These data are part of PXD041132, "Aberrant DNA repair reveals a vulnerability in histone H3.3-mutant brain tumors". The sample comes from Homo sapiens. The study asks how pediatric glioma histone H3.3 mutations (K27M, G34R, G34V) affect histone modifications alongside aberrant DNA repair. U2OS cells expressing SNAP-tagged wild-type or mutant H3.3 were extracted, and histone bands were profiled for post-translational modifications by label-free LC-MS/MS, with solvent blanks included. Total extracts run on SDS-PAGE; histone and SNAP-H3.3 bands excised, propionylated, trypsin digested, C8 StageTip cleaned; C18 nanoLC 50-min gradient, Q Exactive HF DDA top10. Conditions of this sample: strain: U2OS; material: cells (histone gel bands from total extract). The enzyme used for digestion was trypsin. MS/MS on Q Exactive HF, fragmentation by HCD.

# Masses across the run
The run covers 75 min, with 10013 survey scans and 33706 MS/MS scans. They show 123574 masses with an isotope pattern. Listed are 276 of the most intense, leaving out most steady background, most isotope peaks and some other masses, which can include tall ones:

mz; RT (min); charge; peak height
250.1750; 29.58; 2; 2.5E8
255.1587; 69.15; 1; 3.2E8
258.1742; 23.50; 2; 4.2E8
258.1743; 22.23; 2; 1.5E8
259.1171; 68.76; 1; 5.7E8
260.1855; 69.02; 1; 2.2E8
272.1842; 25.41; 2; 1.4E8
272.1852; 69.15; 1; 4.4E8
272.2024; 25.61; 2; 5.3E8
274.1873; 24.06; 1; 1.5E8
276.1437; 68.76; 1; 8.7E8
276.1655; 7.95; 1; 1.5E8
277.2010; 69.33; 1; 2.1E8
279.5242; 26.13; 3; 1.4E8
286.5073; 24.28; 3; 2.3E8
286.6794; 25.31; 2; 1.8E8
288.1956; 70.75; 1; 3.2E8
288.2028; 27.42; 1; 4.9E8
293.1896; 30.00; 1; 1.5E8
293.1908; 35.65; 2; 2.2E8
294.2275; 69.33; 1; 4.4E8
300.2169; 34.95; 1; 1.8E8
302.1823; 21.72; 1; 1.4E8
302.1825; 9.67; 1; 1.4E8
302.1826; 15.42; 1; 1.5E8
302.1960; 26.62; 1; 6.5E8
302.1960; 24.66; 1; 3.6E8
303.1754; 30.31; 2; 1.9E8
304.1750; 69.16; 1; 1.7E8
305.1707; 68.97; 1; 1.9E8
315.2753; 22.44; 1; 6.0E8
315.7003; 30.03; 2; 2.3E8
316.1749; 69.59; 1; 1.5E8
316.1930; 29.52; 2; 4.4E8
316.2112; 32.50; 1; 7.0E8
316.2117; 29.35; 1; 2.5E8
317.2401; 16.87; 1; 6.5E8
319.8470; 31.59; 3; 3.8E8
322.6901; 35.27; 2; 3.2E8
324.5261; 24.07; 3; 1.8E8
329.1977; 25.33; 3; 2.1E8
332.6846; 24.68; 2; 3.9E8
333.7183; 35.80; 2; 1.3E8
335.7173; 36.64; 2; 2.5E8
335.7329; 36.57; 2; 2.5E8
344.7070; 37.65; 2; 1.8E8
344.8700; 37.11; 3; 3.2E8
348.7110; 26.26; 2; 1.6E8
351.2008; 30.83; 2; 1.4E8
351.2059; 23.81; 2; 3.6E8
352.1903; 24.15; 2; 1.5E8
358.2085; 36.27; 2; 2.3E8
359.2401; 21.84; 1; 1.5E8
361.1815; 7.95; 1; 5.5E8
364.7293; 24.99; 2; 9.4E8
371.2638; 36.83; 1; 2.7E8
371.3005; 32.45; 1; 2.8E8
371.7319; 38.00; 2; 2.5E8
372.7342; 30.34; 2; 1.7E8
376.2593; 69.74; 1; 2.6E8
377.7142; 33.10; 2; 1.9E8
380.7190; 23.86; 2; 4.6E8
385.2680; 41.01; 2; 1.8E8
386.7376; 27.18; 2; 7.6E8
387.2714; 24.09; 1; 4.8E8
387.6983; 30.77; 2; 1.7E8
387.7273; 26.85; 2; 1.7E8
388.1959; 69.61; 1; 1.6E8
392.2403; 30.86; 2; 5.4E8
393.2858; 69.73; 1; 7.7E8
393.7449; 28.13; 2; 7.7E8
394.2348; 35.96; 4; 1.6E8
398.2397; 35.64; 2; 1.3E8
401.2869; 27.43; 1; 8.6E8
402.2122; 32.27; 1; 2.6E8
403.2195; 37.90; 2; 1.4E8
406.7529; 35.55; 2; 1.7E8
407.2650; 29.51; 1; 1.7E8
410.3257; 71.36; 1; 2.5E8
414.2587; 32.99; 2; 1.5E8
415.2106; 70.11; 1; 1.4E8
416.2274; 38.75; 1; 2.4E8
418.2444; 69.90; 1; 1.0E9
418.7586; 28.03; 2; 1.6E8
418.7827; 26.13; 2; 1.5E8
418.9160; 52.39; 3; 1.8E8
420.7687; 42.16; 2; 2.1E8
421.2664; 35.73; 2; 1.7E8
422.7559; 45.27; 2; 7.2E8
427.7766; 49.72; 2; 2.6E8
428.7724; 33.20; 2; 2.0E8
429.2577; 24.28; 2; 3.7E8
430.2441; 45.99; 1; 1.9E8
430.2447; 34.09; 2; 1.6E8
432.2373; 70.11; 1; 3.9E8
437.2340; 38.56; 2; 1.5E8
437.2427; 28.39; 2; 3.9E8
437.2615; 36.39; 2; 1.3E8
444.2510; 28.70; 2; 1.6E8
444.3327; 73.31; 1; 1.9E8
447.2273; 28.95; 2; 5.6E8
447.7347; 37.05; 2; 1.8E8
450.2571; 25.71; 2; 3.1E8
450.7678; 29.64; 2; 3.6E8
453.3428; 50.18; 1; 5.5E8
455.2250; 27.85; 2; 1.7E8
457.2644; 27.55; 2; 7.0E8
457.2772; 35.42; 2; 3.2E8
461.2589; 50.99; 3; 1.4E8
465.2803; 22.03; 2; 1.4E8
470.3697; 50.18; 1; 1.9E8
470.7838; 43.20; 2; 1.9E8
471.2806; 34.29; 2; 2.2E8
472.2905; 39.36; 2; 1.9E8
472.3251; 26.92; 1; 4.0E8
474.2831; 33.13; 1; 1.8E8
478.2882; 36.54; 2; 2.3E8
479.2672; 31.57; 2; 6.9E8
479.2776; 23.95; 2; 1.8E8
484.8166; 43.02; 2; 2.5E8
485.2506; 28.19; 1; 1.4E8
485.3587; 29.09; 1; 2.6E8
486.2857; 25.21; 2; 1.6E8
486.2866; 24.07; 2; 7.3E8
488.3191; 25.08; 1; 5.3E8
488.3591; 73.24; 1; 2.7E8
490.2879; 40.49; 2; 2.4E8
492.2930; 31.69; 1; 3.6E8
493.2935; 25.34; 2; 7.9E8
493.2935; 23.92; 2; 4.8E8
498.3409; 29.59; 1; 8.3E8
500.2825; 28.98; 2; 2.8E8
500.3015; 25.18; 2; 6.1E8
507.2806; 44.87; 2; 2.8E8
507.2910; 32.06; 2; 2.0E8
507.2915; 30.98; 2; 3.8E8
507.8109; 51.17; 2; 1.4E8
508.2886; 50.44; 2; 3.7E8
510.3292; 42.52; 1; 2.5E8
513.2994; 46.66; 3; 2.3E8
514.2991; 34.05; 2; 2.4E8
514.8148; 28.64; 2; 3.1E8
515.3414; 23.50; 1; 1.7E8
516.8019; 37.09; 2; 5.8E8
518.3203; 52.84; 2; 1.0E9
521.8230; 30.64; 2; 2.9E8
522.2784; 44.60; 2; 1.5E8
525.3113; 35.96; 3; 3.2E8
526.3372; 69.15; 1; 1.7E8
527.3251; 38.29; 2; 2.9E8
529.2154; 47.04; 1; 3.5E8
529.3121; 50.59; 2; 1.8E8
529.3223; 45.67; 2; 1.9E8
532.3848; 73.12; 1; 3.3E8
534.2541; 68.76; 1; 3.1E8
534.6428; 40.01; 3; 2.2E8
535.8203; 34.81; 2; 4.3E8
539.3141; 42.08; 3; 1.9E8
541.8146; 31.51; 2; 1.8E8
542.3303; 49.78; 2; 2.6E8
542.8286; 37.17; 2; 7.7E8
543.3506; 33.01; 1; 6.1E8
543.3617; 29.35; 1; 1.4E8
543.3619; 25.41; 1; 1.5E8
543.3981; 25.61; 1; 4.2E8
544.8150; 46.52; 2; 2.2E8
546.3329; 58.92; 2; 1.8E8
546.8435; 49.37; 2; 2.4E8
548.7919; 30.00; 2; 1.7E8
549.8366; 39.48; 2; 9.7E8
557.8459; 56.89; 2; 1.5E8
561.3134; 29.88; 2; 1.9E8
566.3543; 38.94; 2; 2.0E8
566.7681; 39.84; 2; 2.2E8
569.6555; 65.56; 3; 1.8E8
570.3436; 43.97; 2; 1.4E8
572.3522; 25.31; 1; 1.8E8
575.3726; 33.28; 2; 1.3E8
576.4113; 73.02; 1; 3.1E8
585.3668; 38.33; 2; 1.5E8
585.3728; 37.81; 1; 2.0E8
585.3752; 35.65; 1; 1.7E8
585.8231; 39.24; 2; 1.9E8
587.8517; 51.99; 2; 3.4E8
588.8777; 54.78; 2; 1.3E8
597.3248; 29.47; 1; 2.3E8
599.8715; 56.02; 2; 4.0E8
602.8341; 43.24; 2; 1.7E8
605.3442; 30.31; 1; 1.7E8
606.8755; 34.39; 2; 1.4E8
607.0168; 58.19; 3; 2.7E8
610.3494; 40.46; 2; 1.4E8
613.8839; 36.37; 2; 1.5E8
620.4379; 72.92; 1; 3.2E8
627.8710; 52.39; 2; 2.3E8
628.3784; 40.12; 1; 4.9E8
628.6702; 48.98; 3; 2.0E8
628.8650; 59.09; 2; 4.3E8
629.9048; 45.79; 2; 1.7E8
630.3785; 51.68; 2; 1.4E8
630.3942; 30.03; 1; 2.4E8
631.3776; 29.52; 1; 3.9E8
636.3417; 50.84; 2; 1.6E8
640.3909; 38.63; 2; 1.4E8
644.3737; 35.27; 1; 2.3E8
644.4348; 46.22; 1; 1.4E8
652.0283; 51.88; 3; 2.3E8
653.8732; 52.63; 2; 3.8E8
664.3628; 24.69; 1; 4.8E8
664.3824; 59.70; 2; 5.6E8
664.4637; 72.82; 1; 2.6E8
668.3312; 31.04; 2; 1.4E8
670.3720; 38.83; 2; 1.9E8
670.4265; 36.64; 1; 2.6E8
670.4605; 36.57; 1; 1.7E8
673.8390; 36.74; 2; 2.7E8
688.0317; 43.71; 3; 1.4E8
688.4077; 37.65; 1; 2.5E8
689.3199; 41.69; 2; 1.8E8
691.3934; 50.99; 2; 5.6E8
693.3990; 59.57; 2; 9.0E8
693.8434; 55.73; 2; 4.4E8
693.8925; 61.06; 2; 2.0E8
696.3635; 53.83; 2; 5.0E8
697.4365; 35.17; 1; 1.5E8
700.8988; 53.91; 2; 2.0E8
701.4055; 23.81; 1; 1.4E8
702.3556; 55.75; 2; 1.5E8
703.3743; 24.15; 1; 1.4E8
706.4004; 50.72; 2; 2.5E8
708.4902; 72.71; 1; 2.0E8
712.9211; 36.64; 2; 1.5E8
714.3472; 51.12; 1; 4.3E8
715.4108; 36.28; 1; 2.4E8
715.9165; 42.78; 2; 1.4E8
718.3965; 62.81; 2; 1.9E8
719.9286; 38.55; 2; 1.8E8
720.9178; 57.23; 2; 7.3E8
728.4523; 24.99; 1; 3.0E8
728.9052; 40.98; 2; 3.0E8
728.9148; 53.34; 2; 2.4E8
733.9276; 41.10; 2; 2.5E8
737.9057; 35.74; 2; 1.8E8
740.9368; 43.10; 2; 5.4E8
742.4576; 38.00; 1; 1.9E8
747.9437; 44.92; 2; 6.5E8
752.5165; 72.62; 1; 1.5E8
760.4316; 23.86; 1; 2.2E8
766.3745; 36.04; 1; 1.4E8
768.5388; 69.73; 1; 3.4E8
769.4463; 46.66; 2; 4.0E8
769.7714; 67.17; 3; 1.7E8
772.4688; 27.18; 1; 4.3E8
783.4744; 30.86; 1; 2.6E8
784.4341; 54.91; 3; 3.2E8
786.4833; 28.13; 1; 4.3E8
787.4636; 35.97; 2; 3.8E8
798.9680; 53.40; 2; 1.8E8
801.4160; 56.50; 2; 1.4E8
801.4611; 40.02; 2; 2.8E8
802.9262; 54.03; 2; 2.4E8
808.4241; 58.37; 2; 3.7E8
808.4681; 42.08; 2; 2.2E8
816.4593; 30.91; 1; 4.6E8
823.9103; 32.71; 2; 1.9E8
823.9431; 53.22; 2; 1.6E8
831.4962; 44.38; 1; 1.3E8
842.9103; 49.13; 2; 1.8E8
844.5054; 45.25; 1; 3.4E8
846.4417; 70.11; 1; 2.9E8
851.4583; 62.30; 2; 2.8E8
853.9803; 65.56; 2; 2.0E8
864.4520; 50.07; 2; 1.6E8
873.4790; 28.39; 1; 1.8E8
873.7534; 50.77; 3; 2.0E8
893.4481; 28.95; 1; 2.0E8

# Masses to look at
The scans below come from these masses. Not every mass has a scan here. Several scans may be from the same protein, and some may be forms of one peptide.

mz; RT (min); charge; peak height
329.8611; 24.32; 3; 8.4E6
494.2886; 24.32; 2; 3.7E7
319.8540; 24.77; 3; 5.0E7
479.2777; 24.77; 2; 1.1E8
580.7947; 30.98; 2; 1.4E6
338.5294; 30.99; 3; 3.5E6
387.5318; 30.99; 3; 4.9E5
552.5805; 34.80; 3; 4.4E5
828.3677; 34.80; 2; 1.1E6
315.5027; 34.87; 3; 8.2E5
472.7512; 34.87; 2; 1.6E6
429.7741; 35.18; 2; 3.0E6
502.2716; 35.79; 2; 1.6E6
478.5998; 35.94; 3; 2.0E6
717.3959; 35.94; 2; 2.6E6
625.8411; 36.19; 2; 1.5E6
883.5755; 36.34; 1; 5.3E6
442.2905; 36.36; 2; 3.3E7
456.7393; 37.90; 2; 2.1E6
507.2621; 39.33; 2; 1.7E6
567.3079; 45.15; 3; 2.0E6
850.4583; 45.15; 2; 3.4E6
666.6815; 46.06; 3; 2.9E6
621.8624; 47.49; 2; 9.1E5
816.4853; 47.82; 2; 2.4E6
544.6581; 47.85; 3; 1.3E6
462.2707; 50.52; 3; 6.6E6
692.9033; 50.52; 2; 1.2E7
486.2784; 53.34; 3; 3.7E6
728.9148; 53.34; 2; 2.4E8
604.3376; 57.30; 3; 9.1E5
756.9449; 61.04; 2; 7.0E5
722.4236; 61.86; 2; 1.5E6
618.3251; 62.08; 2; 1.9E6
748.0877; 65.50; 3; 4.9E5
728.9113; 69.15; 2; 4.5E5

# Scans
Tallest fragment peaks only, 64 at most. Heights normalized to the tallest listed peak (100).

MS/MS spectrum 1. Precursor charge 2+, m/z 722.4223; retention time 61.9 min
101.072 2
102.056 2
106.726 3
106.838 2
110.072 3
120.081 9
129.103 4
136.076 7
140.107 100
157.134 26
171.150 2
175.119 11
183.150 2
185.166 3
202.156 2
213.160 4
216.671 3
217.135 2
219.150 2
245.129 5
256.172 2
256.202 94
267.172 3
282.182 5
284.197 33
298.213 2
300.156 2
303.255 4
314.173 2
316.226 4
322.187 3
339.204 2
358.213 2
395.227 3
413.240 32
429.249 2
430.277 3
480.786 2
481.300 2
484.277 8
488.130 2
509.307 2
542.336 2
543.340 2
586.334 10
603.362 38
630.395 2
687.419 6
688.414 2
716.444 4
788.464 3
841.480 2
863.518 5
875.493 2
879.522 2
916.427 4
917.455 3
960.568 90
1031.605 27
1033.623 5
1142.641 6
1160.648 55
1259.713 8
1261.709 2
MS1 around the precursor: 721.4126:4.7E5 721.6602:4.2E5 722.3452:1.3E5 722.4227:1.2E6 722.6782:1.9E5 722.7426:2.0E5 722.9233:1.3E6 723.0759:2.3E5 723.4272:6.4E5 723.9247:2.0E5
Call: K(+56.03)VEAPFIPK(+56.03)FR
P(correct): 90%
Source protein: cAMP-dependent protein kinase catalytic subunit beta (PRKACB, P22694)
Ions assigned:
102.056: imm. E
120.081: imm. F
157.134: a1
175.119: y1
217.135: int. PF-CO
245.129: int. PF
256.202: a2
267.172: b2-NH3
282.182: int. PK(+56.03)
284.197: b2
300.156: int. VEA
322.187: y2
358.213: int. PFI
395.227: b3-H2O
413.240: b3
429.249: int. PK(+56.03)F
480.786: y7++
484.277: b4
542.336: int. FIPK(+56.03)
586.334: y4-NH3
603.362: y4
716.444: y5
841.480: b7
863.518: y6
960.568: y7
1031.605: y8
1142.641: y9-H2O
1160.648: y9
1259.713: y10

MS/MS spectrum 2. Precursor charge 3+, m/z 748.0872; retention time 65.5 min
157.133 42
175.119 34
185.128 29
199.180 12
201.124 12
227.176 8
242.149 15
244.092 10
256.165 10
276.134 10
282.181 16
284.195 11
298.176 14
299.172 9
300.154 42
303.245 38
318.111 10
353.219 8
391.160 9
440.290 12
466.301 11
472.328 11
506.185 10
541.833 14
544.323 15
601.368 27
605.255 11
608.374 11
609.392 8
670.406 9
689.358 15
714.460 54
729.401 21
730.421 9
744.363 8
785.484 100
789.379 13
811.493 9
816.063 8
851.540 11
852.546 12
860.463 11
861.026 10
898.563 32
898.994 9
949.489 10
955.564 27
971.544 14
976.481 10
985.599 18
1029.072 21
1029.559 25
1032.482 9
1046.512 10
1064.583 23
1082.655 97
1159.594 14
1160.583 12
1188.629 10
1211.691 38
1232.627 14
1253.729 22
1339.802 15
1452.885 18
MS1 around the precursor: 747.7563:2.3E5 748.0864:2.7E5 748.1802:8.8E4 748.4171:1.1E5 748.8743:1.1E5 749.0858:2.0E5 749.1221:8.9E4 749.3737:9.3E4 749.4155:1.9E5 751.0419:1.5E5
Call: IADFQDVLKEPSIALEK(+56.03)LR as its M+1 isotope
P(correct): 90%
Source protein: TBC1 domain family member 13 (TBC1D13, Q9NVG8)
Ions assigned:
157.133: a2
175.119: y1
185.128: b2
201.124: int. SI
244.092: int. QD
276.134: int. FQ
298.176: int. PSI
300.154: b3
391.160: int. DFQ
472.328: y3
506.185: int. DFQD
541.833: y9++
601.368: y4
670.406: y11++
714.460: y5
785.484: y6
789.379: b7
898.563: y7
971.544: y16++
985.599: y8
1029.072: y17++
1064.583: y18++
1082.655: y9
1159.594: b10
1211.691: y10
1339.802: y11
1452.885: y12

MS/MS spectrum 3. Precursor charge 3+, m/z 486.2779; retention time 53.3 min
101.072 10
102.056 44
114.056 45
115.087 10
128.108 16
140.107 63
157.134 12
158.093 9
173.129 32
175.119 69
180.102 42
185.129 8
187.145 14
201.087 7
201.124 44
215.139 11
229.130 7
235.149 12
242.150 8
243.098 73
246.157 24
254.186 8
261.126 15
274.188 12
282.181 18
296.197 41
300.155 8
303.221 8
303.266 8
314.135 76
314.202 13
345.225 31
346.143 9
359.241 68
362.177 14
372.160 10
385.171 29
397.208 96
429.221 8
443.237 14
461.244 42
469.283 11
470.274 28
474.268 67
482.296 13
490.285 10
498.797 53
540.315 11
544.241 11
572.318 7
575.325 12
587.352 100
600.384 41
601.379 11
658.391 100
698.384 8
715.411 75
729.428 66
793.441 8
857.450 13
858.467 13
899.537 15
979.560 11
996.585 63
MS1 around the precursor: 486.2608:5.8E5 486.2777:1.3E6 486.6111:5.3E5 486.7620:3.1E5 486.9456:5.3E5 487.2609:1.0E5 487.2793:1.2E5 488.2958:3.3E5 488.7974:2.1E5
Call: VTIM(+15.99)PK(+56.03)DIQLAR
P(correct): 90%
Source protein: Histone H3.3 (H3-3A, P84243) (or a close relative)
Ions assigned:
101.072: imm. Q
158.093: y1-NH3
173.129: a2
175.119: y1
201.124: b2
229.130: y2-NH3
246.157: y2
296.197: b3-H2O
359.241: y3
362.177: int. TIM(+15.99)
397.208: int. PK(+56.03)D
443.237: b4-H2O
461.244: b4
470.274: y4-NH3
490.285: y8-NH3++
498.797: y8++
540.315: y9-CH4SO++
544.241: int. M(+15.99)PK(+56.03)D
572.318: y9++
600.384: y5
698.384: y6-NH3
715.411: y6
793.441: b7-CH4SO
857.450: b7
899.537: y7
979.560: y8-NH3
996.585: y8

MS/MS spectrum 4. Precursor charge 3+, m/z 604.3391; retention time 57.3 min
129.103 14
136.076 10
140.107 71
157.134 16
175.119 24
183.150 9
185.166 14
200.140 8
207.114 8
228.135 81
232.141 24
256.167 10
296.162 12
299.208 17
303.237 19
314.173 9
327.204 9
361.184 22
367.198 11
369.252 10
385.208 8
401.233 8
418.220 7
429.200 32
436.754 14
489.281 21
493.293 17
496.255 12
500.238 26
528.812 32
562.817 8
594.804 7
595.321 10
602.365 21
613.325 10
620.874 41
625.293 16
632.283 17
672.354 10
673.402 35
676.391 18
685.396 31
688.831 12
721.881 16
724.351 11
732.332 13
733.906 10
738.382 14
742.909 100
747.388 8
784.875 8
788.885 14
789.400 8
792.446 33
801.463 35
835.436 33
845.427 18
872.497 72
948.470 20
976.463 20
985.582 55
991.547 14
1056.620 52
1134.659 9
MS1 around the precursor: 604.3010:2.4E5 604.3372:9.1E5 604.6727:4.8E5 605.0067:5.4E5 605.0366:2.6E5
Call: GGLVDEK(+56.03)ALAQALKEGR
P(correct): 90%
Source protein: C-terminal-binding protein 2 (CTBP2, P56545) (or a close relative)
Ions assigned:
175.119: y1
200.140: a3
228.135: b3
232.141: y2
256.167: int. K(+56.03)A
296.162: int. EK(+56.03)-H2O
299.208: a4
314.173: int. EK(+56.03)
327.204: b4
361.184: y3
367.198: int. EK(+56.03)A-H2O
369.252: int. K(+56.03)AL
385.208: int. EK(+56.03)A
401.233: y7++
429.200: int. DEK(+56.03)
436.754: y8++
489.281: y4
493.293: y9++
500.238: int. DEK(+56.03)A
528.812: y10++
602.365: y5
620.874: y11++
673.402: y6
676.391: y12-H2O++
685.396: y12++
733.906: y13-H2O++
742.909: y13++
792.446: y14++
801.463: y7
872.497: y8
985.582: y9
1056.620: y10

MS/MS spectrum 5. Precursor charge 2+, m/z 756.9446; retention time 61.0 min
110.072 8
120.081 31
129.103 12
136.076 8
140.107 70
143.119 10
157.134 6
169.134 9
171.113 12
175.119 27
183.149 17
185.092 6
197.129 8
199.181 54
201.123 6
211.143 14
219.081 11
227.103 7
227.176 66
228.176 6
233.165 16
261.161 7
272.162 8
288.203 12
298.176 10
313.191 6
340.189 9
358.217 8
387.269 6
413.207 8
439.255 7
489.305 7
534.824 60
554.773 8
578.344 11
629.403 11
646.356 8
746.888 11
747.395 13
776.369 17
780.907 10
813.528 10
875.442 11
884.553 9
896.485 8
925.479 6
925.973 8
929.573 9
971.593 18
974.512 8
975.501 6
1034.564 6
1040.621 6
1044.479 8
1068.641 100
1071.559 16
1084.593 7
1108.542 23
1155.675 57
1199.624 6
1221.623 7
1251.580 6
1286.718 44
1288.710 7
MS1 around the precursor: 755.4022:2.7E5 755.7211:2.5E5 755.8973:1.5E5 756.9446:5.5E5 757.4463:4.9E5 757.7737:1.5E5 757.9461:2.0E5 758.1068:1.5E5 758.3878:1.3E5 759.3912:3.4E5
Call: ILMSPSAK(+56.03)ELVLR
P(correct): 90%
Source protein: Inositol polyphosphate-5-phosphatase A (INPP5A, Q14642)
Ions assigned:
175.119: y1
185.092: int. SP
199.181: a2
219.081: int. MS
227.176: b2
288.203: y2
358.217: b3
387.269: y3
534.824: y9++
578.344: y10++
629.403: y5
813.528: y6
884.553: y7
971.593: y8
1068.641: y9
1155.675: y10
1286.718: y11

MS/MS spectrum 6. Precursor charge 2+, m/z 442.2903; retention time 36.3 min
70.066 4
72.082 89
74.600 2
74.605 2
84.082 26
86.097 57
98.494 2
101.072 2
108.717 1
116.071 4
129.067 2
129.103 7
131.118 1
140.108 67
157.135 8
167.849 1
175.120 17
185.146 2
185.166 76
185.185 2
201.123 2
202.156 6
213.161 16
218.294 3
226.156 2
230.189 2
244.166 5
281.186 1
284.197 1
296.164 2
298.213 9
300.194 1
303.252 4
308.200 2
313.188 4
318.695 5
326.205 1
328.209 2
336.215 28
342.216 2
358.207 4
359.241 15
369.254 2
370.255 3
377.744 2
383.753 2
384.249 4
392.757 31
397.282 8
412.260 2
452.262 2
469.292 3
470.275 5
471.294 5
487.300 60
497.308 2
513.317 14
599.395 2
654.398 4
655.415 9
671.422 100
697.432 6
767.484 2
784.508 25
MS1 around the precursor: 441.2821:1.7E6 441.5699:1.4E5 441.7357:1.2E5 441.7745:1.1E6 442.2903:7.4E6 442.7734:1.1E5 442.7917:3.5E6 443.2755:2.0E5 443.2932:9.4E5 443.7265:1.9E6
Call: VLAIQK(+56.03)R
P(correct): 90%
Source protein: Trafficking protein particle complex subunit 9 (TRAPPC9, Q96Q05)
Ions assigned:
72.082: imm. V
86.097: imm. L/I
101.072: imm. Q
175.120: y1
185.166: a2
213.161: b2
284.197: b3
298.213: int. LAI
313.188: int. QK(+56.03)
336.215: y5++
342.216: y2-NH3
359.241: y2
392.757: y6++
397.282: b4
469.292: y3-H2O
470.275: y3-NH3
487.300: y3
497.308: int. AIQK(+56.03)
654.398: y5-NH3
671.422: y5
767.484: y6-NH3
784.508: y6

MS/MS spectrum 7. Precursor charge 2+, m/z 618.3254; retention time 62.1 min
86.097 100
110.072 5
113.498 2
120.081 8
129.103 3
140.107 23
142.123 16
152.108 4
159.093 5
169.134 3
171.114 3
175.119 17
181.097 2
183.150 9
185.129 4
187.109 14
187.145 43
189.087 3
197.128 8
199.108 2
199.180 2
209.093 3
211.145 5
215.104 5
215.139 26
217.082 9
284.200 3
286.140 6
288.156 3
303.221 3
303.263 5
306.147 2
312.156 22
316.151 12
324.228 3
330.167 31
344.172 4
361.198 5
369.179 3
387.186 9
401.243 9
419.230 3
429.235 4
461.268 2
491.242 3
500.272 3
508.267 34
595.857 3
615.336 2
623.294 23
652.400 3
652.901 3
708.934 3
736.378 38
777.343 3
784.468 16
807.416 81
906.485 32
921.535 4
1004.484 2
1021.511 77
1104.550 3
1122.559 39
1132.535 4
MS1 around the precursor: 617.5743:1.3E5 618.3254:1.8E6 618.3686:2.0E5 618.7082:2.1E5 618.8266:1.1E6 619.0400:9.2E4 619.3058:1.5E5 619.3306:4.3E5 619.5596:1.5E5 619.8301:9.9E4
Call: ITDVALDFWR
P(correct): 99%
Source protein: Torsin-1A (TOR1A, O14656)
Ions assigned:
86.097: imm. L/I
120.081: imm. F
159.093: imm. W
171.114: int. VA
175.119: y1
185.129: int. AL
187.109: int. DV-CO
187.145: a2
189.087: int. TD-CO
197.128: b2-H2O
215.104: int. DV
215.139: b2
217.082: int. TD
286.140: int. DVA
312.156: b3-H2O
316.151: int. TDV
330.167: b3
344.172: y2-NH3
361.198: y2
387.186: int. TDVA
401.243: a4
429.235: b4
491.242: y3-NH3
500.272: b5
508.267: y3
623.294: y4
736.378: y5
807.416: y6
906.485: y7
1004.484: y8-NH3
1021.511: y8
1104.550: y9-H2O
1122.559: y9

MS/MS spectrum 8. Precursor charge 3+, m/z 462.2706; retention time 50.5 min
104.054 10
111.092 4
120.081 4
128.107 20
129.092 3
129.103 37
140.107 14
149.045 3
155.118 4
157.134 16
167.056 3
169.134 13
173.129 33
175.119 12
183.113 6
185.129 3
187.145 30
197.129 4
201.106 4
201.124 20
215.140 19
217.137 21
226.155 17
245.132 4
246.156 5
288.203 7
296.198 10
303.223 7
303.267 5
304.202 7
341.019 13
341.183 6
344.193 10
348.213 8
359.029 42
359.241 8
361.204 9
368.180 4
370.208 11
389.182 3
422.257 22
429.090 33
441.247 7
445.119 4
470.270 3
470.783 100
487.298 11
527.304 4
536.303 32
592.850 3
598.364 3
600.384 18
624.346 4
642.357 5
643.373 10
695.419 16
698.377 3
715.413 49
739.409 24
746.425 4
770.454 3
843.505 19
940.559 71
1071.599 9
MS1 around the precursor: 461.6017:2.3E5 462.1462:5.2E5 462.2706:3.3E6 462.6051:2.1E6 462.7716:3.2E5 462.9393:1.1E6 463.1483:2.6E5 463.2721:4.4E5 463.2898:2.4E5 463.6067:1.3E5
Compared with scan 3, the neutral mass is about 72.02 Da lighter. Recurring here: scan 3's b2, y1, y2, y3, y5 and y6. Moved by the same mass, divided by the ion's charge: scan 3's y9++ to 536.303.
Call: VTIMPKDIQLAR
P(correct): 99%
Source protein: Histone H3.3 (H3-3A, P84243) (or a close relative)
Ions assigned:
104.054: imm. M
157.134: int. LA-CO
173.129: a2
175.119: y1
183.113: b2-H2O
185.129: int. LA
187.145: int. TI-CO
197.129: int. TI-H2O
201.124: b2
215.140: int. TI
217.137: int. IM-CO
226.155: int. PK
245.132: int. IM
246.156: y2
296.198: b3-H2O
341.183: int. PKD
359.241: y3
422.257: y7++
441.247: b8-NH3++
470.270: y4-NH3
470.783: y8++
487.298: y4
536.303: y9++
592.850: y10++
600.384: y5
643.373: y11++
715.413: y6
843.505: y7
940.559: y8
1071.599: y9

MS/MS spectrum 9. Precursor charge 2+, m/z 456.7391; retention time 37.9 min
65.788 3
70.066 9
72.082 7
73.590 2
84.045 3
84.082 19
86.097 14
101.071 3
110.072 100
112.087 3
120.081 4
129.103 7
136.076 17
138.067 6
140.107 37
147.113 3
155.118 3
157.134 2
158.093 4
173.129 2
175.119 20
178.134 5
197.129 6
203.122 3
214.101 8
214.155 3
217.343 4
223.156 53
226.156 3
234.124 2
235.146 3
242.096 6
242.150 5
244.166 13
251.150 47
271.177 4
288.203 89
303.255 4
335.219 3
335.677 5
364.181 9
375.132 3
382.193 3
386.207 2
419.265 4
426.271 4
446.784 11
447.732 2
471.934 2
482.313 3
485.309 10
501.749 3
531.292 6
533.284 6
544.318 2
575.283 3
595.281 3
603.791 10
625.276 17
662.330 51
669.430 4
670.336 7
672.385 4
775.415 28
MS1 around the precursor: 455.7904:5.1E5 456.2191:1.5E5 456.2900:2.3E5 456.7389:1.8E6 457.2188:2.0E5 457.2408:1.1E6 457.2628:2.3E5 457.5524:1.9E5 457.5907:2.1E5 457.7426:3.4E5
Call: HLMQDLR
P(correct): 99%
Source protein: Ribosome biogenesis protein BRX1 homolog (BRIX1, Q8TDN6)
Ions assigned:
84.045: imm. Q-NH3
86.097: imm. L/I
101.071: imm. Q
110.072: imm. H
112.087: imm. R-NH3
158.093: y1-NH3
175.119: y1
223.156: a2
251.150: b2
271.177: y2-NH3
288.203: y2
364.181: b3-H2O
375.132: int. MQD
382.193: b3
386.207: y3-NH3
447.732: precursor-H2O++
531.292: y4
625.276: b5
662.330: y5
775.415: y6

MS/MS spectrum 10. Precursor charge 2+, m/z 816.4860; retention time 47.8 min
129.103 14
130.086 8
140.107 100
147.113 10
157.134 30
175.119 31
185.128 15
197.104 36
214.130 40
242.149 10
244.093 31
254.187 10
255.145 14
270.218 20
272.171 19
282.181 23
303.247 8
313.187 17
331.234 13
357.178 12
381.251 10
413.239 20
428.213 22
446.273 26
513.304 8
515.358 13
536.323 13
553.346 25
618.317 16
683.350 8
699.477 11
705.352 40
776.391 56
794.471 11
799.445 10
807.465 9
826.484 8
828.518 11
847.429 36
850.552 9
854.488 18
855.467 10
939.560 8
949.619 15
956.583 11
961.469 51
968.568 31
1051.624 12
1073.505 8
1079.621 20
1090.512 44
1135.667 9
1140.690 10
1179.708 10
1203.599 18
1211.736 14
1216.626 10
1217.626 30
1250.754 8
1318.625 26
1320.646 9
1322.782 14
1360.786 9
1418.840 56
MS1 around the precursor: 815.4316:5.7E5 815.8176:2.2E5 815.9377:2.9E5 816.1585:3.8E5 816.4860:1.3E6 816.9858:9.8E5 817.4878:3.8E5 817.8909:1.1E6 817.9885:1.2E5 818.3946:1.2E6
Call: GRPAATEVK(+56.03)IPK(+56.03)PR
P(correct): 90%
Source protein: PC4 and SFRS1-interacting protein (PSIP1, O75475)
Ions assigned:
175.119: y1
197.104: b2-NH3
214.130: b2
255.145: y2-NH3
272.171: y2
413.239: int. EVK(+56.03)
536.323: y4-NH3
553.346: y4
683.350: b7
850.552: y6
949.619: y7
1051.624: a10
1079.621: b10
1179.708: y9
1250.754: y10
1360.786: b12
1418.840: y12

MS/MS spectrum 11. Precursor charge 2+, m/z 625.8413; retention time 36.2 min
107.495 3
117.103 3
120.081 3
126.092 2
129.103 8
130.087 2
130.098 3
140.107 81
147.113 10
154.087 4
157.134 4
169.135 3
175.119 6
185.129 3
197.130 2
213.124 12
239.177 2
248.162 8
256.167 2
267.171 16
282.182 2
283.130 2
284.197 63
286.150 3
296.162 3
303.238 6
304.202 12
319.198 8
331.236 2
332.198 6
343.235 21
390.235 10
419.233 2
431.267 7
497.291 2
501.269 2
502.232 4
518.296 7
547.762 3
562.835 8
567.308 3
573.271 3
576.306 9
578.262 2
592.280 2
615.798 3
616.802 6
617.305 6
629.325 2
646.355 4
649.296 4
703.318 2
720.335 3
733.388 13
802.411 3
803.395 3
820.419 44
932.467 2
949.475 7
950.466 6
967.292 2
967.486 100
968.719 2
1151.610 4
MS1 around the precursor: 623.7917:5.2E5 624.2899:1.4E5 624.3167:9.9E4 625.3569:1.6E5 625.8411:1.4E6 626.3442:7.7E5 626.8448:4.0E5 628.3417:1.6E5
Call: VK(+56.03)FSSQQAATK
P(correct): 90%
Source protein: PC4 and SFRS1-interacting protein (PSIP1, O75475)
Ions assigned:
120.081: imm. F
129.103: y1-H2O
130.087: y1-NH3
147.113: y1
248.162: y2
267.171: b2-NH3
284.197: b2
304.202: int. K(+56.03)F-CO
319.198: y3
332.198: int. K(+56.03)F
390.235: y4
419.233: int. K(+56.03)FS
431.267: b3
501.269: b4-NH3
518.296: b4
567.308: y10-H2O++
576.306: y10++
629.325: y6-NH3
646.355: y6
733.388: b6
802.411: y8-H2O
803.395: y8-NH3
820.419: y8
949.475: y9-H2O
950.466: y9-NH3
967.486: y9
1151.610: y10

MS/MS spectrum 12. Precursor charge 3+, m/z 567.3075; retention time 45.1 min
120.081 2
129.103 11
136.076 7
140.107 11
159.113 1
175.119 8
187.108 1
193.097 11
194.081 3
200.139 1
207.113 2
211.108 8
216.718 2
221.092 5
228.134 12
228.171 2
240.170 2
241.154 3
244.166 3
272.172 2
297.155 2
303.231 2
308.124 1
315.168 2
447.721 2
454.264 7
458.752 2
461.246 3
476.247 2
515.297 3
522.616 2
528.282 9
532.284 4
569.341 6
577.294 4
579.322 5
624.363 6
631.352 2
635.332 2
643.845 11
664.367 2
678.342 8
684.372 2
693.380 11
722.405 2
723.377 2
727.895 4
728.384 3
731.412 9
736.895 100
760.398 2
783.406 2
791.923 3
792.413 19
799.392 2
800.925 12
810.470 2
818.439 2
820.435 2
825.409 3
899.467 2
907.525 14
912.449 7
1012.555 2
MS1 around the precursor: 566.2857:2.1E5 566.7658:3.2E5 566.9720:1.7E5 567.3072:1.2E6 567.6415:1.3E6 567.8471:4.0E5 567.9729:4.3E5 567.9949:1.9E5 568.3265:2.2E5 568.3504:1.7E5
Call: VQSVEQIREVASGAAR
P(correct): 99%
Source protein: C-terminal-binding protein 2 (CTBP2, P56545) (or a close relative)
Ions assigned:
159.113: int. SV-CO
175.119: y1
187.108: int. SV
200.139: a2
211.108: b2-NH3
228.134: b2
297.155: b3-H2O
315.168: b3
458.752: y9++
461.246: y5
515.297: y10++
532.284: y6
579.322: y11++
631.352: y7
635.332: y12-NH3++
643.845: y12++
684.372: y13-H2O++
693.380: y13++
728.384: y14-NH3++
736.895: y14++
760.398: y8
791.923: y15-H2O++
792.413: y15-NH3++
800.925: y15++
899.467: y9-NH3
1012.555: y10-NH3

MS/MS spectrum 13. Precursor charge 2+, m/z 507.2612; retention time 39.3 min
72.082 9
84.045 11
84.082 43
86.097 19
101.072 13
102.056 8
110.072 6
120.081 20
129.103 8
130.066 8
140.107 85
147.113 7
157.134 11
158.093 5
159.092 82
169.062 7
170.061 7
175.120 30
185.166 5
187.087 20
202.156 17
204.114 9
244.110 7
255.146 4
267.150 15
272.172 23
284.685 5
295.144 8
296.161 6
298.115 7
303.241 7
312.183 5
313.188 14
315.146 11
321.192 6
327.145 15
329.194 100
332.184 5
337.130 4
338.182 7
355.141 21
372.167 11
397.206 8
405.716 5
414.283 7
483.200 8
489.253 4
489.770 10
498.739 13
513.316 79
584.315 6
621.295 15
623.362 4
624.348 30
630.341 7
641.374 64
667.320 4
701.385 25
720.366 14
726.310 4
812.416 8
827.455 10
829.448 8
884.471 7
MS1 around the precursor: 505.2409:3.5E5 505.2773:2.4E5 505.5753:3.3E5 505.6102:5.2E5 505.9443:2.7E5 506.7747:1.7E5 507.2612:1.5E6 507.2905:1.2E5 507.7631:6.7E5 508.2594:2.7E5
Call: EGWQK(+56.03)GPR
P(correct): 90%
Source protein: DAZ-associated protein 1 (DAZAP1, Q96EP5)
Ions assigned:
84.045: imm. E-H2O
101.072: imm. Q
102.056: a1
158.093: y1-NH3
159.092: imm. W
169.062: b2-H2O
175.120: y1
244.110: int. GW
255.146: y2-NH3
272.172: y2
313.188: int. QK(+56.03)
315.146: int. WQ
321.192: y5++
329.194: y3
355.141: b3-H2O
372.167: int. GWQ
405.716: y6-NH3++
483.200: b4-H2O
513.316: y4
624.348: y5-NH3
641.374: y5
667.320: b5-H2O
827.455: y6
884.471: y7

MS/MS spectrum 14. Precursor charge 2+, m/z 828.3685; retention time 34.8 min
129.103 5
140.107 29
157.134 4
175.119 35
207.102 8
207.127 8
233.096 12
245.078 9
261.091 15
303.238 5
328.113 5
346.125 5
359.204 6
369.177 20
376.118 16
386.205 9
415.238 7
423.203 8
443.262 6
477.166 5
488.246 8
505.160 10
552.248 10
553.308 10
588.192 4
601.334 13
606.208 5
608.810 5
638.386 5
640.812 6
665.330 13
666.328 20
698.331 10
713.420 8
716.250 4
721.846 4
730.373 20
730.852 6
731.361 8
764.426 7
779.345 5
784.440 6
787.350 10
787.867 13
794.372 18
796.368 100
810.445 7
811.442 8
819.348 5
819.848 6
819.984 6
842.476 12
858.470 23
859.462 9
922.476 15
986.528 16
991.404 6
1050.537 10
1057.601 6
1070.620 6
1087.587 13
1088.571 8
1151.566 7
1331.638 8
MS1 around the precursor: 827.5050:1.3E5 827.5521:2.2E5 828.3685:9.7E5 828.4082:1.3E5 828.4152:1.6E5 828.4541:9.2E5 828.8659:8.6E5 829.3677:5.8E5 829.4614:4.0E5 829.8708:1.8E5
Call: MEDETQKELETM(+15.99)R
P(correct): 99%
Source protein: Phosphatidylinositol transfer protein beta isoform (PITPNB, P48739)
Ions assigned:
175.119: y1
233.096: a2
261.091: b2
328.113: int. DET-H2O
346.125: int. DET
359.204: y3-CH4SO
376.118: b3
386.205: int. QKE
423.203: y3
477.166: a4
488.246: y4-CH4SO
505.160: b4
552.248: y4
588.192: b5-H2O
601.334: y5-CH4SO
606.208: b5
608.810: y10-CH4SO++
640.812: y10++
665.330: y5
666.328: y11-CH4SO++
698.331: y11++
716.250: b6-H2O
730.373: y6-CH4SO
794.372: y6
796.368: precursor-CH4SO++
819.848: precursor-NH3++
858.470: y7-CH4SO
922.476: y7
986.528: y8-CH4SO
991.404: b8
1050.537: y8
1151.566: y9
1331.638: y11-CH4SO

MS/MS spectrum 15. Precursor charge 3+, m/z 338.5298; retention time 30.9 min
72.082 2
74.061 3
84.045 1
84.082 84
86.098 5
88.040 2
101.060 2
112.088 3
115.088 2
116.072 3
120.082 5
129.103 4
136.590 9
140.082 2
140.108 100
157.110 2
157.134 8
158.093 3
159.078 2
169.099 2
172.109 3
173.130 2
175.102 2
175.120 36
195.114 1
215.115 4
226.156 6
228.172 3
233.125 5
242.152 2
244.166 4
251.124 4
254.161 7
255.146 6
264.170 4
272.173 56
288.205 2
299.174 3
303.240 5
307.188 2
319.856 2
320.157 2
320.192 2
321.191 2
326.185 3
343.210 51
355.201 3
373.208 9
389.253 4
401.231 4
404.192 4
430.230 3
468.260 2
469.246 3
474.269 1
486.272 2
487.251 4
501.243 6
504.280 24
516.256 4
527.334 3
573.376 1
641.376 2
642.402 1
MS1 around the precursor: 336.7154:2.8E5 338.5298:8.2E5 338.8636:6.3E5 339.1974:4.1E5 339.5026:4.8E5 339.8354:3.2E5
Call: K(+56.03)STGGK(+56.03)APR
P(correct): 55%
Runners-up: (+56.03)-KSTGGK(+56.03)APR [25%]
Source protein: Histone H3.3 (H3-3A, P84243) (or a close relative), if the peptide is right
Ions assigned for the first candidate:
74.061: imm. T
112.088: imm. R-NH3
136.590: y2++
157.110: y1-H2O
157.134: a1
158.093: y1-NH3
172.109: y3++
175.120: y1
244.166: a2
254.161: y2-H2O
255.146: y2-NH3
264.170: y4++
272.173: y2
299.174: int. GGK(+56.03)
321.191: y6++
326.185: y3-NH3
343.210: y3
355.201: b3-H2O
373.208: b3
430.230: b4
469.246: b5-H2O
487.251: b5
527.334: y4
641.376: y6

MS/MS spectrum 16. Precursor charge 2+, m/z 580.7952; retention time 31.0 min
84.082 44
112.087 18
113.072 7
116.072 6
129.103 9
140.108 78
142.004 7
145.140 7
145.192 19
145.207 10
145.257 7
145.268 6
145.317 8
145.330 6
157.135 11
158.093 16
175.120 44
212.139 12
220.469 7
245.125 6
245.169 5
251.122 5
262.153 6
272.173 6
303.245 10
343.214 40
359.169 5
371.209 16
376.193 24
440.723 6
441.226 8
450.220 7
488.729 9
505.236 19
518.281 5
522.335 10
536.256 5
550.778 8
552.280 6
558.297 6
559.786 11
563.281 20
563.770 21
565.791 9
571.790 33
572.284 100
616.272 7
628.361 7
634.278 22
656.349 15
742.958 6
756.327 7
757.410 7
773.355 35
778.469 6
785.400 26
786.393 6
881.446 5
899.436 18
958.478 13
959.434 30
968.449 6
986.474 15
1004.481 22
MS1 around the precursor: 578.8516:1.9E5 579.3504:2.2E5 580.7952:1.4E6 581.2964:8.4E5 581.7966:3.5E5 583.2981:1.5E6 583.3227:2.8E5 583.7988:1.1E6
Call: K(+56.03)WREENSR
P(correct): 85%
Runners-up: (+56.03)-KWREENSR [5%]
Source protein: ER membrane protein complex subunit 2 (EMC2, Q15006)
Ions assigned for the first candidate:
112.087: imm. R-NH3
157.135: a1
158.093: y1-NH3
175.120: y1
245.125: y2-NH3
262.153: y2
343.214: a2
359.169: y3-NH3
371.209: b2
376.193: y3
441.226: b6-H2O++
450.220: b6++
488.729: y7++
505.236: y4
571.790: precursor-H2O++
572.284: precursor-NH3++
616.272: y5-H2O
628.361: a4
634.278: y5
656.349: b4
773.355: y6-NH3
785.400: b5
899.436: b6
958.478: a7
959.434: y7-NH3
968.449: b7-H2O
986.474: b7

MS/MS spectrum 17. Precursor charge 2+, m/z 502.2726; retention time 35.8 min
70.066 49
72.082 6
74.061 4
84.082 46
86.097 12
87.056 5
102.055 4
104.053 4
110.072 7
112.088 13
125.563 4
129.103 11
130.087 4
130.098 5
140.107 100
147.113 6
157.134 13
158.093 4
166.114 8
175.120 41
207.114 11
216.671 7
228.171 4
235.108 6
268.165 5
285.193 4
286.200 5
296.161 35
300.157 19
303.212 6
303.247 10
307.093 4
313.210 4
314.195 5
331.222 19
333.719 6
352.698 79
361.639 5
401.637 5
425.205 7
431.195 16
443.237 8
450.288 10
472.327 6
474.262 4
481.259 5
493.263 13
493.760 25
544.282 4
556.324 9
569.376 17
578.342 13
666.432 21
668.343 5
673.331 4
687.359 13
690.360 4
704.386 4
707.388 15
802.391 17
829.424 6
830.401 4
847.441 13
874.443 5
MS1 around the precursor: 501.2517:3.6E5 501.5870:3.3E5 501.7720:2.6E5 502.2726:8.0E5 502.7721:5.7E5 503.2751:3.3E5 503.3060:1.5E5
Call: K(+56.03)DMLERR
P(correct): 90%
Source protein: Large ribosomal subunit protein bL19m (MRPL19, P49406)
Ions assigned:
86.097: imm. L/I
102.055: imm. E
104.053: imm. M
112.088: imm. R-NH3
157.134: a1
158.093: y1-NH3
175.120: y1
300.157: b2
313.210: y2-H2O
314.195: y2-NH3
331.222: y2
352.698: y5++
431.195: b3
443.237: y3-NH3
493.263: precursor-H2O++
493.760: precursor-NH3++
544.282: b4
556.324: y4-NH3
673.331: b5
687.359: y5-NH3
704.386: y5
802.391: y6-NH3
829.424: b6

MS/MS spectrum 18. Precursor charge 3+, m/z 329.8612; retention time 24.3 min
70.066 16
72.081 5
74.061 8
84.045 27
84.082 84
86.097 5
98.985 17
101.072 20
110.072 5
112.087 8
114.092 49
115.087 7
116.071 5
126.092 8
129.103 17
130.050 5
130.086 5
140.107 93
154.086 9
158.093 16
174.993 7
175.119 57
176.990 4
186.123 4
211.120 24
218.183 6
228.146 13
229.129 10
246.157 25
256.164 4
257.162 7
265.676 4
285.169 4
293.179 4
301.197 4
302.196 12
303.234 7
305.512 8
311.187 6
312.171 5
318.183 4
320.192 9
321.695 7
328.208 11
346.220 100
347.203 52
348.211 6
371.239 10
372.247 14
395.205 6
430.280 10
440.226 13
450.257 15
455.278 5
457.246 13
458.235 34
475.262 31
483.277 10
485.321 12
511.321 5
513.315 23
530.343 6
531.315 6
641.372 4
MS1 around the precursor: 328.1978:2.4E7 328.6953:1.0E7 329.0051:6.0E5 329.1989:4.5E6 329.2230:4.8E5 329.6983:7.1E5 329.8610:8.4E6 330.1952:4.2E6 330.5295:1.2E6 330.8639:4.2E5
Call: ARTK(+56.03)QTAR
P(correct): 90%
Source protein: Histone H3.3 (H3-3A, P84243) (or a close relative)
Ions assigned:
74.061: imm. T
84.045: imm. Q-NH3
101.072: imm. Q
112.087: imm. R-NH3
158.093: y1-NH3
175.119: y1
211.120: b2-NH3
228.146: b2
229.129: y2-NH3
246.157: y2
257.162: b4++
301.197: a3
311.187: b3-H2O
312.171: b3-NH3
347.203: y3
450.257: y7-NH3++
457.246: y4-H2O
458.235: y4-NH3
475.262: y4
485.321: a4
513.315: b4
641.372: b5

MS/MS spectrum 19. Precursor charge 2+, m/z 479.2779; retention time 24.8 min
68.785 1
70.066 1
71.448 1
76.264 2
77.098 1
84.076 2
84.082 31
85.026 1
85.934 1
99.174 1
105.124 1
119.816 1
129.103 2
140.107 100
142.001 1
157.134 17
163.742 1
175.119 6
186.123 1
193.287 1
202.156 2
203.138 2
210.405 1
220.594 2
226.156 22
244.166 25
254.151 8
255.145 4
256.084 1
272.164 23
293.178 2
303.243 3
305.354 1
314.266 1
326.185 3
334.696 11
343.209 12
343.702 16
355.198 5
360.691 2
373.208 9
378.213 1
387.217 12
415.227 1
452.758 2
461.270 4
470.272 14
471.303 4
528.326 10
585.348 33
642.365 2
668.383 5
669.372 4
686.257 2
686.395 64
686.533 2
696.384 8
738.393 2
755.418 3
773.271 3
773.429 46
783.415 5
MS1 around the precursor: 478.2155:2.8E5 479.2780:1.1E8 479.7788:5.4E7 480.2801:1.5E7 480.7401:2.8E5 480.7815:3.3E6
Call: K(+56.03)STGGKAPR
P(correct): 85%
Source protein: Histone H3.3 (H3-3A, P84243) (or a close relative)
Ions assigned:
70.066: imm. P
84.082: imm. K-NH3
157.134: a1
175.119: y1
186.123: int. GK
244.166: a2
254.151: b2-H2O
255.145: y2-NH3
272.164: b2
293.178: y6++
326.185: y3-NH3
334.696: b7-H2O++
343.209: y3
355.198: b3-H2O
373.208: b3
378.213: y8-H2O++
387.217: y8++
470.272: precursor-H2O++
471.303: y4
528.326: y5
585.348: y6
668.383: b7-H2O
669.372: y7-NH3
755.418: y8-H2O
773.429: y8

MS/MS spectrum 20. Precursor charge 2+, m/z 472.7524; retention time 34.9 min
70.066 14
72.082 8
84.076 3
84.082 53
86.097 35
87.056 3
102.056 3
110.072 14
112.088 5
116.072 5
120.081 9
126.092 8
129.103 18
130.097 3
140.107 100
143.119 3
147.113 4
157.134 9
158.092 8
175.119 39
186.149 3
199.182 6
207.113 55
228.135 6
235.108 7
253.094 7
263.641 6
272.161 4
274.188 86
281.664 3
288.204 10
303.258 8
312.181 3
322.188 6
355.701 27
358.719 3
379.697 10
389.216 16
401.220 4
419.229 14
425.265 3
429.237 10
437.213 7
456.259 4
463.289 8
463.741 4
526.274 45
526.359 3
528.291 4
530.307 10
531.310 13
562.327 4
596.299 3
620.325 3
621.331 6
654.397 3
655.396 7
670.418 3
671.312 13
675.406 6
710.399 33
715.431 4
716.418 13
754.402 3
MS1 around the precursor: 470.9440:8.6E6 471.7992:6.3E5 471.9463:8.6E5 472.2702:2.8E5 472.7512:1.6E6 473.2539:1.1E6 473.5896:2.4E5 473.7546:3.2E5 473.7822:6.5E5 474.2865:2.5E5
Call: SFK(+56.03)HDVR
P(correct): 90%
Source protein: Heat shock 70 kDa protein 14 (HSPA14, Q0VDF9)
Ions assigned:
72.082: imm. V
110.072: imm. H
112.088: imm. R-NH3
120.081: imm. F
158.092: y1-NH3
175.119: y1
207.113: a2
235.108: b2
253.094: int. HD
263.641: y4++
274.188: y2
322.188: int. K(+56.03)H
355.701: y5++
389.216: y3
401.220: b3-H2O
419.229: b3
429.237: y6++
437.213: int. K(+56.03)HD
526.274: y4
671.312: b5
710.399: y5

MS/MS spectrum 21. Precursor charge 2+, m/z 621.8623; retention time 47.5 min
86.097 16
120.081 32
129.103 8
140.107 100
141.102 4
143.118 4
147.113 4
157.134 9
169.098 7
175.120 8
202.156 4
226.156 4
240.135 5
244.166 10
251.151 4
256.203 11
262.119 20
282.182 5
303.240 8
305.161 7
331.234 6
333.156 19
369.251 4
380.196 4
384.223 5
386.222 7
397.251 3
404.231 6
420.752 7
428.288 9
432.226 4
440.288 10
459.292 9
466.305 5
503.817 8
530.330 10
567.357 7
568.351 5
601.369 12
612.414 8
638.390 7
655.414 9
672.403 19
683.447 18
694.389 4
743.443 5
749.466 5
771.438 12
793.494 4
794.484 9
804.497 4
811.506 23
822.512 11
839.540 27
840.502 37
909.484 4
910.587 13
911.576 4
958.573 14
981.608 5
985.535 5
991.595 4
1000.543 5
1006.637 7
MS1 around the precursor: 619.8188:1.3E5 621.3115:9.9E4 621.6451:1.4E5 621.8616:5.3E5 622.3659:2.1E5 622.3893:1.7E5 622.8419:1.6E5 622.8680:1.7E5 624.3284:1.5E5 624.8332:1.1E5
Call: GGFAVQAK(+56.03)K(+56.03)PK
P(correct): 90%
Source protein: Ribosome biogenesis protein BRX1 homolog (BRIX1, Q8TDN6)
Ions assigned:
120.081: imm. F
129.103: y1-H2O
147.113: y1
226.156: y2-H2O
244.166: y2
262.119: b3
305.161: a4
333.156: b4
384.223: int. QAK(+56.03)
404.231: a5
428.288: y3
432.226: b5
440.288: int. AK(+56.03)K(+56.03)
466.305: int. K(+56.03)K(+56.03)P
568.351: int. QAK(+56.03)K(+56.03)
612.414: y4
683.447: y5
794.484: y6-NH3
811.506: y6
981.608: y8

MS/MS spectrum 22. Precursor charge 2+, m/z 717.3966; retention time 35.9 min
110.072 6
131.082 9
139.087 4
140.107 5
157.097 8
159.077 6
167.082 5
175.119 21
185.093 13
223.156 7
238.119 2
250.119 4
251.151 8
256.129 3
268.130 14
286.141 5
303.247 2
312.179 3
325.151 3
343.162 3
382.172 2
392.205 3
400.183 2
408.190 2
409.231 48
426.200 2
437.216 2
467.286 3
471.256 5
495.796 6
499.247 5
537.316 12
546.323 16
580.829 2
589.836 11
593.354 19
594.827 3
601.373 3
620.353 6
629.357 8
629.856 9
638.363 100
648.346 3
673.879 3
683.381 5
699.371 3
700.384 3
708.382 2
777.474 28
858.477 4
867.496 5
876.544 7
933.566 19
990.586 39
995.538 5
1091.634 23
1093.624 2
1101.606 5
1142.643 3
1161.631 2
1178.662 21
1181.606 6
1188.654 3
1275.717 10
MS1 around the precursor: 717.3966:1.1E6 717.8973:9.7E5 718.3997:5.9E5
Call: SAPSTGGVK(+56.03)K(+56.03)PHR
P(correct): 90%
Source protein: Histone H3.3 (H3-3A, P84243)
Ions assigned:
110.072: imm. H
131.082: a2
157.097: int. GV
159.077: b2
167.082: int. PS-H2O
175.119: y1
185.093: int. PS
238.119: b3-H2O
256.129: b3
268.130: int. PST-H2O
286.141: int. PST
312.179: y2
325.151: b4-H2O
343.162: b4
392.205: y3-NH3
400.183: int. PSTGG
409.231: y3
426.200: b5-H2O
467.286: y7++
495.796: y8++
537.316: y9-H2O++
546.323: y9++
580.829: y10-H2O++
589.836: y10++
593.354: y4
629.357: y11-H2O++
629.856: y11-NH3++
638.363: y11++
673.879: y12++
777.474: y5
876.544: y6
933.566: y7
990.586: y8
1091.634: y9
1161.631: y10-NH3
1178.662: y10
1275.717: y11

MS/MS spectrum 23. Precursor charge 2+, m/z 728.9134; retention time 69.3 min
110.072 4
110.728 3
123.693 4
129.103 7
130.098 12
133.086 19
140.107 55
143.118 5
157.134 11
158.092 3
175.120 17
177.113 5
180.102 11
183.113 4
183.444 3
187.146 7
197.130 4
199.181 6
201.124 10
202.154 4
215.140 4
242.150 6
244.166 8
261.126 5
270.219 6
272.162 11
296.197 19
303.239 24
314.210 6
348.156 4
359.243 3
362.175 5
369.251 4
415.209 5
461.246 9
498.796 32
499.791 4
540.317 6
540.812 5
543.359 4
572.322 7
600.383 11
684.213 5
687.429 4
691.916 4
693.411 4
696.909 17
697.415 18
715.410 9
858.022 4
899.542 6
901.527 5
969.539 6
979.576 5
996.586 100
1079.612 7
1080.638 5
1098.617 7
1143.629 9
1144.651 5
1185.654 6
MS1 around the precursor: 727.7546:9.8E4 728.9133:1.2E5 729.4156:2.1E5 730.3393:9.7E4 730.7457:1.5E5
The same neutral mass as scan 3, at another charge, but 16 min later. Recurring here: scan 3's y1, y3, y5, y6, y7, y8, y8++ and y9++.
Call: VTIM(+15.99)PK(+56.03)DIQLAR
P(correct): 90%
Source protein: Histone H3.3 (H3-3A, P84243) (or a close relative)
Ions assigned:
158.092: y1-NH3
175.120: y1
183.113: b2-H2O
187.146: int. TI-CO
197.130: int. TI-H2O
201.124: b2
215.140: int. TI
242.150: int. IQ
261.126: int. IM(+15.99)
296.197: b3-H2O
314.210: b3
359.243: y3
362.175: int. TIM(+15.99)
461.246: b4
498.796: y8++
540.317: y9-CH4SO++
572.322: y9++
600.383: y5
715.410: y6
899.542: y7
979.576: y8-NH3
996.586: y8
1143.629: y9

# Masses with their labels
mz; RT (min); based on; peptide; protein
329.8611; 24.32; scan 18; ARTK(+56.03)QTAR; H3-3A (or a close relative)
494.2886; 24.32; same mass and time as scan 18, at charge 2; ARTK(+56.03)QTAR; H3-3A (or a close relative)
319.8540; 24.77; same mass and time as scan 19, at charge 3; K(+56.03)STGGKAPR; H3-3A (or a close relative)
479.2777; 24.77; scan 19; K(+56.03)STGGKAPR; H3-3A (or a close relative)
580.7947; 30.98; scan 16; K(+56.03)WREENSR (site uncertain); EMC2
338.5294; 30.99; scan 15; K(+56.03)STGGK(+56.03)APR (uncertain); H3-3A (or a close relative), if the peptide is right
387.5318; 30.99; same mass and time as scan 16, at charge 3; K(+56.03)WREENSR (site uncertain); EMC2
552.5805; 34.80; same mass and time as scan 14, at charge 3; MEDETQKELETM(+15.99)R; PITPNB
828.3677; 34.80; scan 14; MEDETQKELETM(+15.99)R; PITPNB
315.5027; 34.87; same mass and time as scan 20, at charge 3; SFK(+56.03)HDVR; HSPA14
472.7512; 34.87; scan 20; SFK(+56.03)HDVR; HSPA14
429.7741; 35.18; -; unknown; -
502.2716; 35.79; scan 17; K(+56.03)DMLERR; MRPL19
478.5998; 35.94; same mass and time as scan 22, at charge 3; SAPSTGGVK(+56.03)K(+56.03)PHR; H3-3A
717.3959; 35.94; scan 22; SAPSTGGVK(+56.03)K(+56.03)PHR; H3-3A
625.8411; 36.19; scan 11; VK(+56.03)FSSQQAATK; PSIP1
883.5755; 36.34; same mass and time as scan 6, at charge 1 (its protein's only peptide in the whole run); VLAIQK(+56.03)R; TRAPPC9 (rests on one peptide)
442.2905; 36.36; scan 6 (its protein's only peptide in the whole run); VLAIQK(+56.03)R; TRAPPC9 (rests on one peptide)
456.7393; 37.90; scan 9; HLMQDLR; BRIX1
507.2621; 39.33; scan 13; EGWQK(+56.03)GPR; DAZAP1
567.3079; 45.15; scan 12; VQSVEQIREVASGAAR; CTBP2 (or a close relative)
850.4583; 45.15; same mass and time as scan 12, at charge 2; VQSVEQIREVASGAAR; CTBP2 (or a close relative)
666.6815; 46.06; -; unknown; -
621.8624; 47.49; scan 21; GGFAVQAK(+56.03)K(+56.03)PK; BRIX1
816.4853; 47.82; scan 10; GRPAATEVK(+56.03)IPK(+56.03)PR; PSIP1
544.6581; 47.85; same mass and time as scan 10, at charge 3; GRPAATEVK(+56.03)IPK(+56.03)PR; PSIP1
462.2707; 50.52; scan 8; VTIMPKDIQLAR; H3-3A (or a close relative)
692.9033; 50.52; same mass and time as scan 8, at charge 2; VTIMPKDIQLAR; H3-3A (or a close relative)
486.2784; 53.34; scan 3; VTIM(+15.99)PK(+56.03)DIQLAR; H3-3A (or a close relative)
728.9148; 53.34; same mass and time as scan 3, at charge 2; VTIM(+15.99)PK(+56.03)DIQLAR; H3-3A (or a close relative)
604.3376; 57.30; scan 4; GGLVDEK(+56.03)ALAQALKEGR; CTBP2 (or a close relative)
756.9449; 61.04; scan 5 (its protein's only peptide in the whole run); ILMSPSAK(+56.03)ELVLR; INPP5A (rests on one peptide)
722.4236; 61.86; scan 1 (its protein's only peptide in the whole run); K(+56.03)VEAPFIPK(+56.03)FR; PRKACB (rests on one peptide)
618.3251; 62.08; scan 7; ITDVALDFWR; TOR1A
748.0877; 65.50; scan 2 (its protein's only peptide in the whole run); IADFQDVLKEPSIALEK(+56.03)LR as its M+1 isotope; TBC1D13 (rests on one peptide)
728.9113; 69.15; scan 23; VTIM(+15.99)PK(+56.03)DIQLAR; H3-3A (or a close relative)

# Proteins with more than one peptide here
- Scans 3, 8, 18, 19, 22 and 23: 4 peptides of Histone H3.3 (H3-3A, P84243). These scans cover residues 2-18, 29-41 and 118-129 of its 136 residues. 3 of the peptides could also come from a close relative. Scan 15 may belong here too.
- Scans 4 and 12: 2 peptides of C-terminal-binding protein 2 (CTBP2, P56545). These scans cover residues 162-177 and 273-289 of its 445 residues. Each could also come from a close relative.
- Scans 9 and 21: 2 peptides of Ribosome biogenesis protein BRX1 homolog (BRIX1, Q8TDN6). These scans cover residues 10-20 and 76-82 of its 353 residues.
- Scans 10 and 11: 2 peptides of PC4 and SFRS1-interacting protein (PSIP1, O75475). These scans cover residues 90-100 and 181-194 of its 530 residues.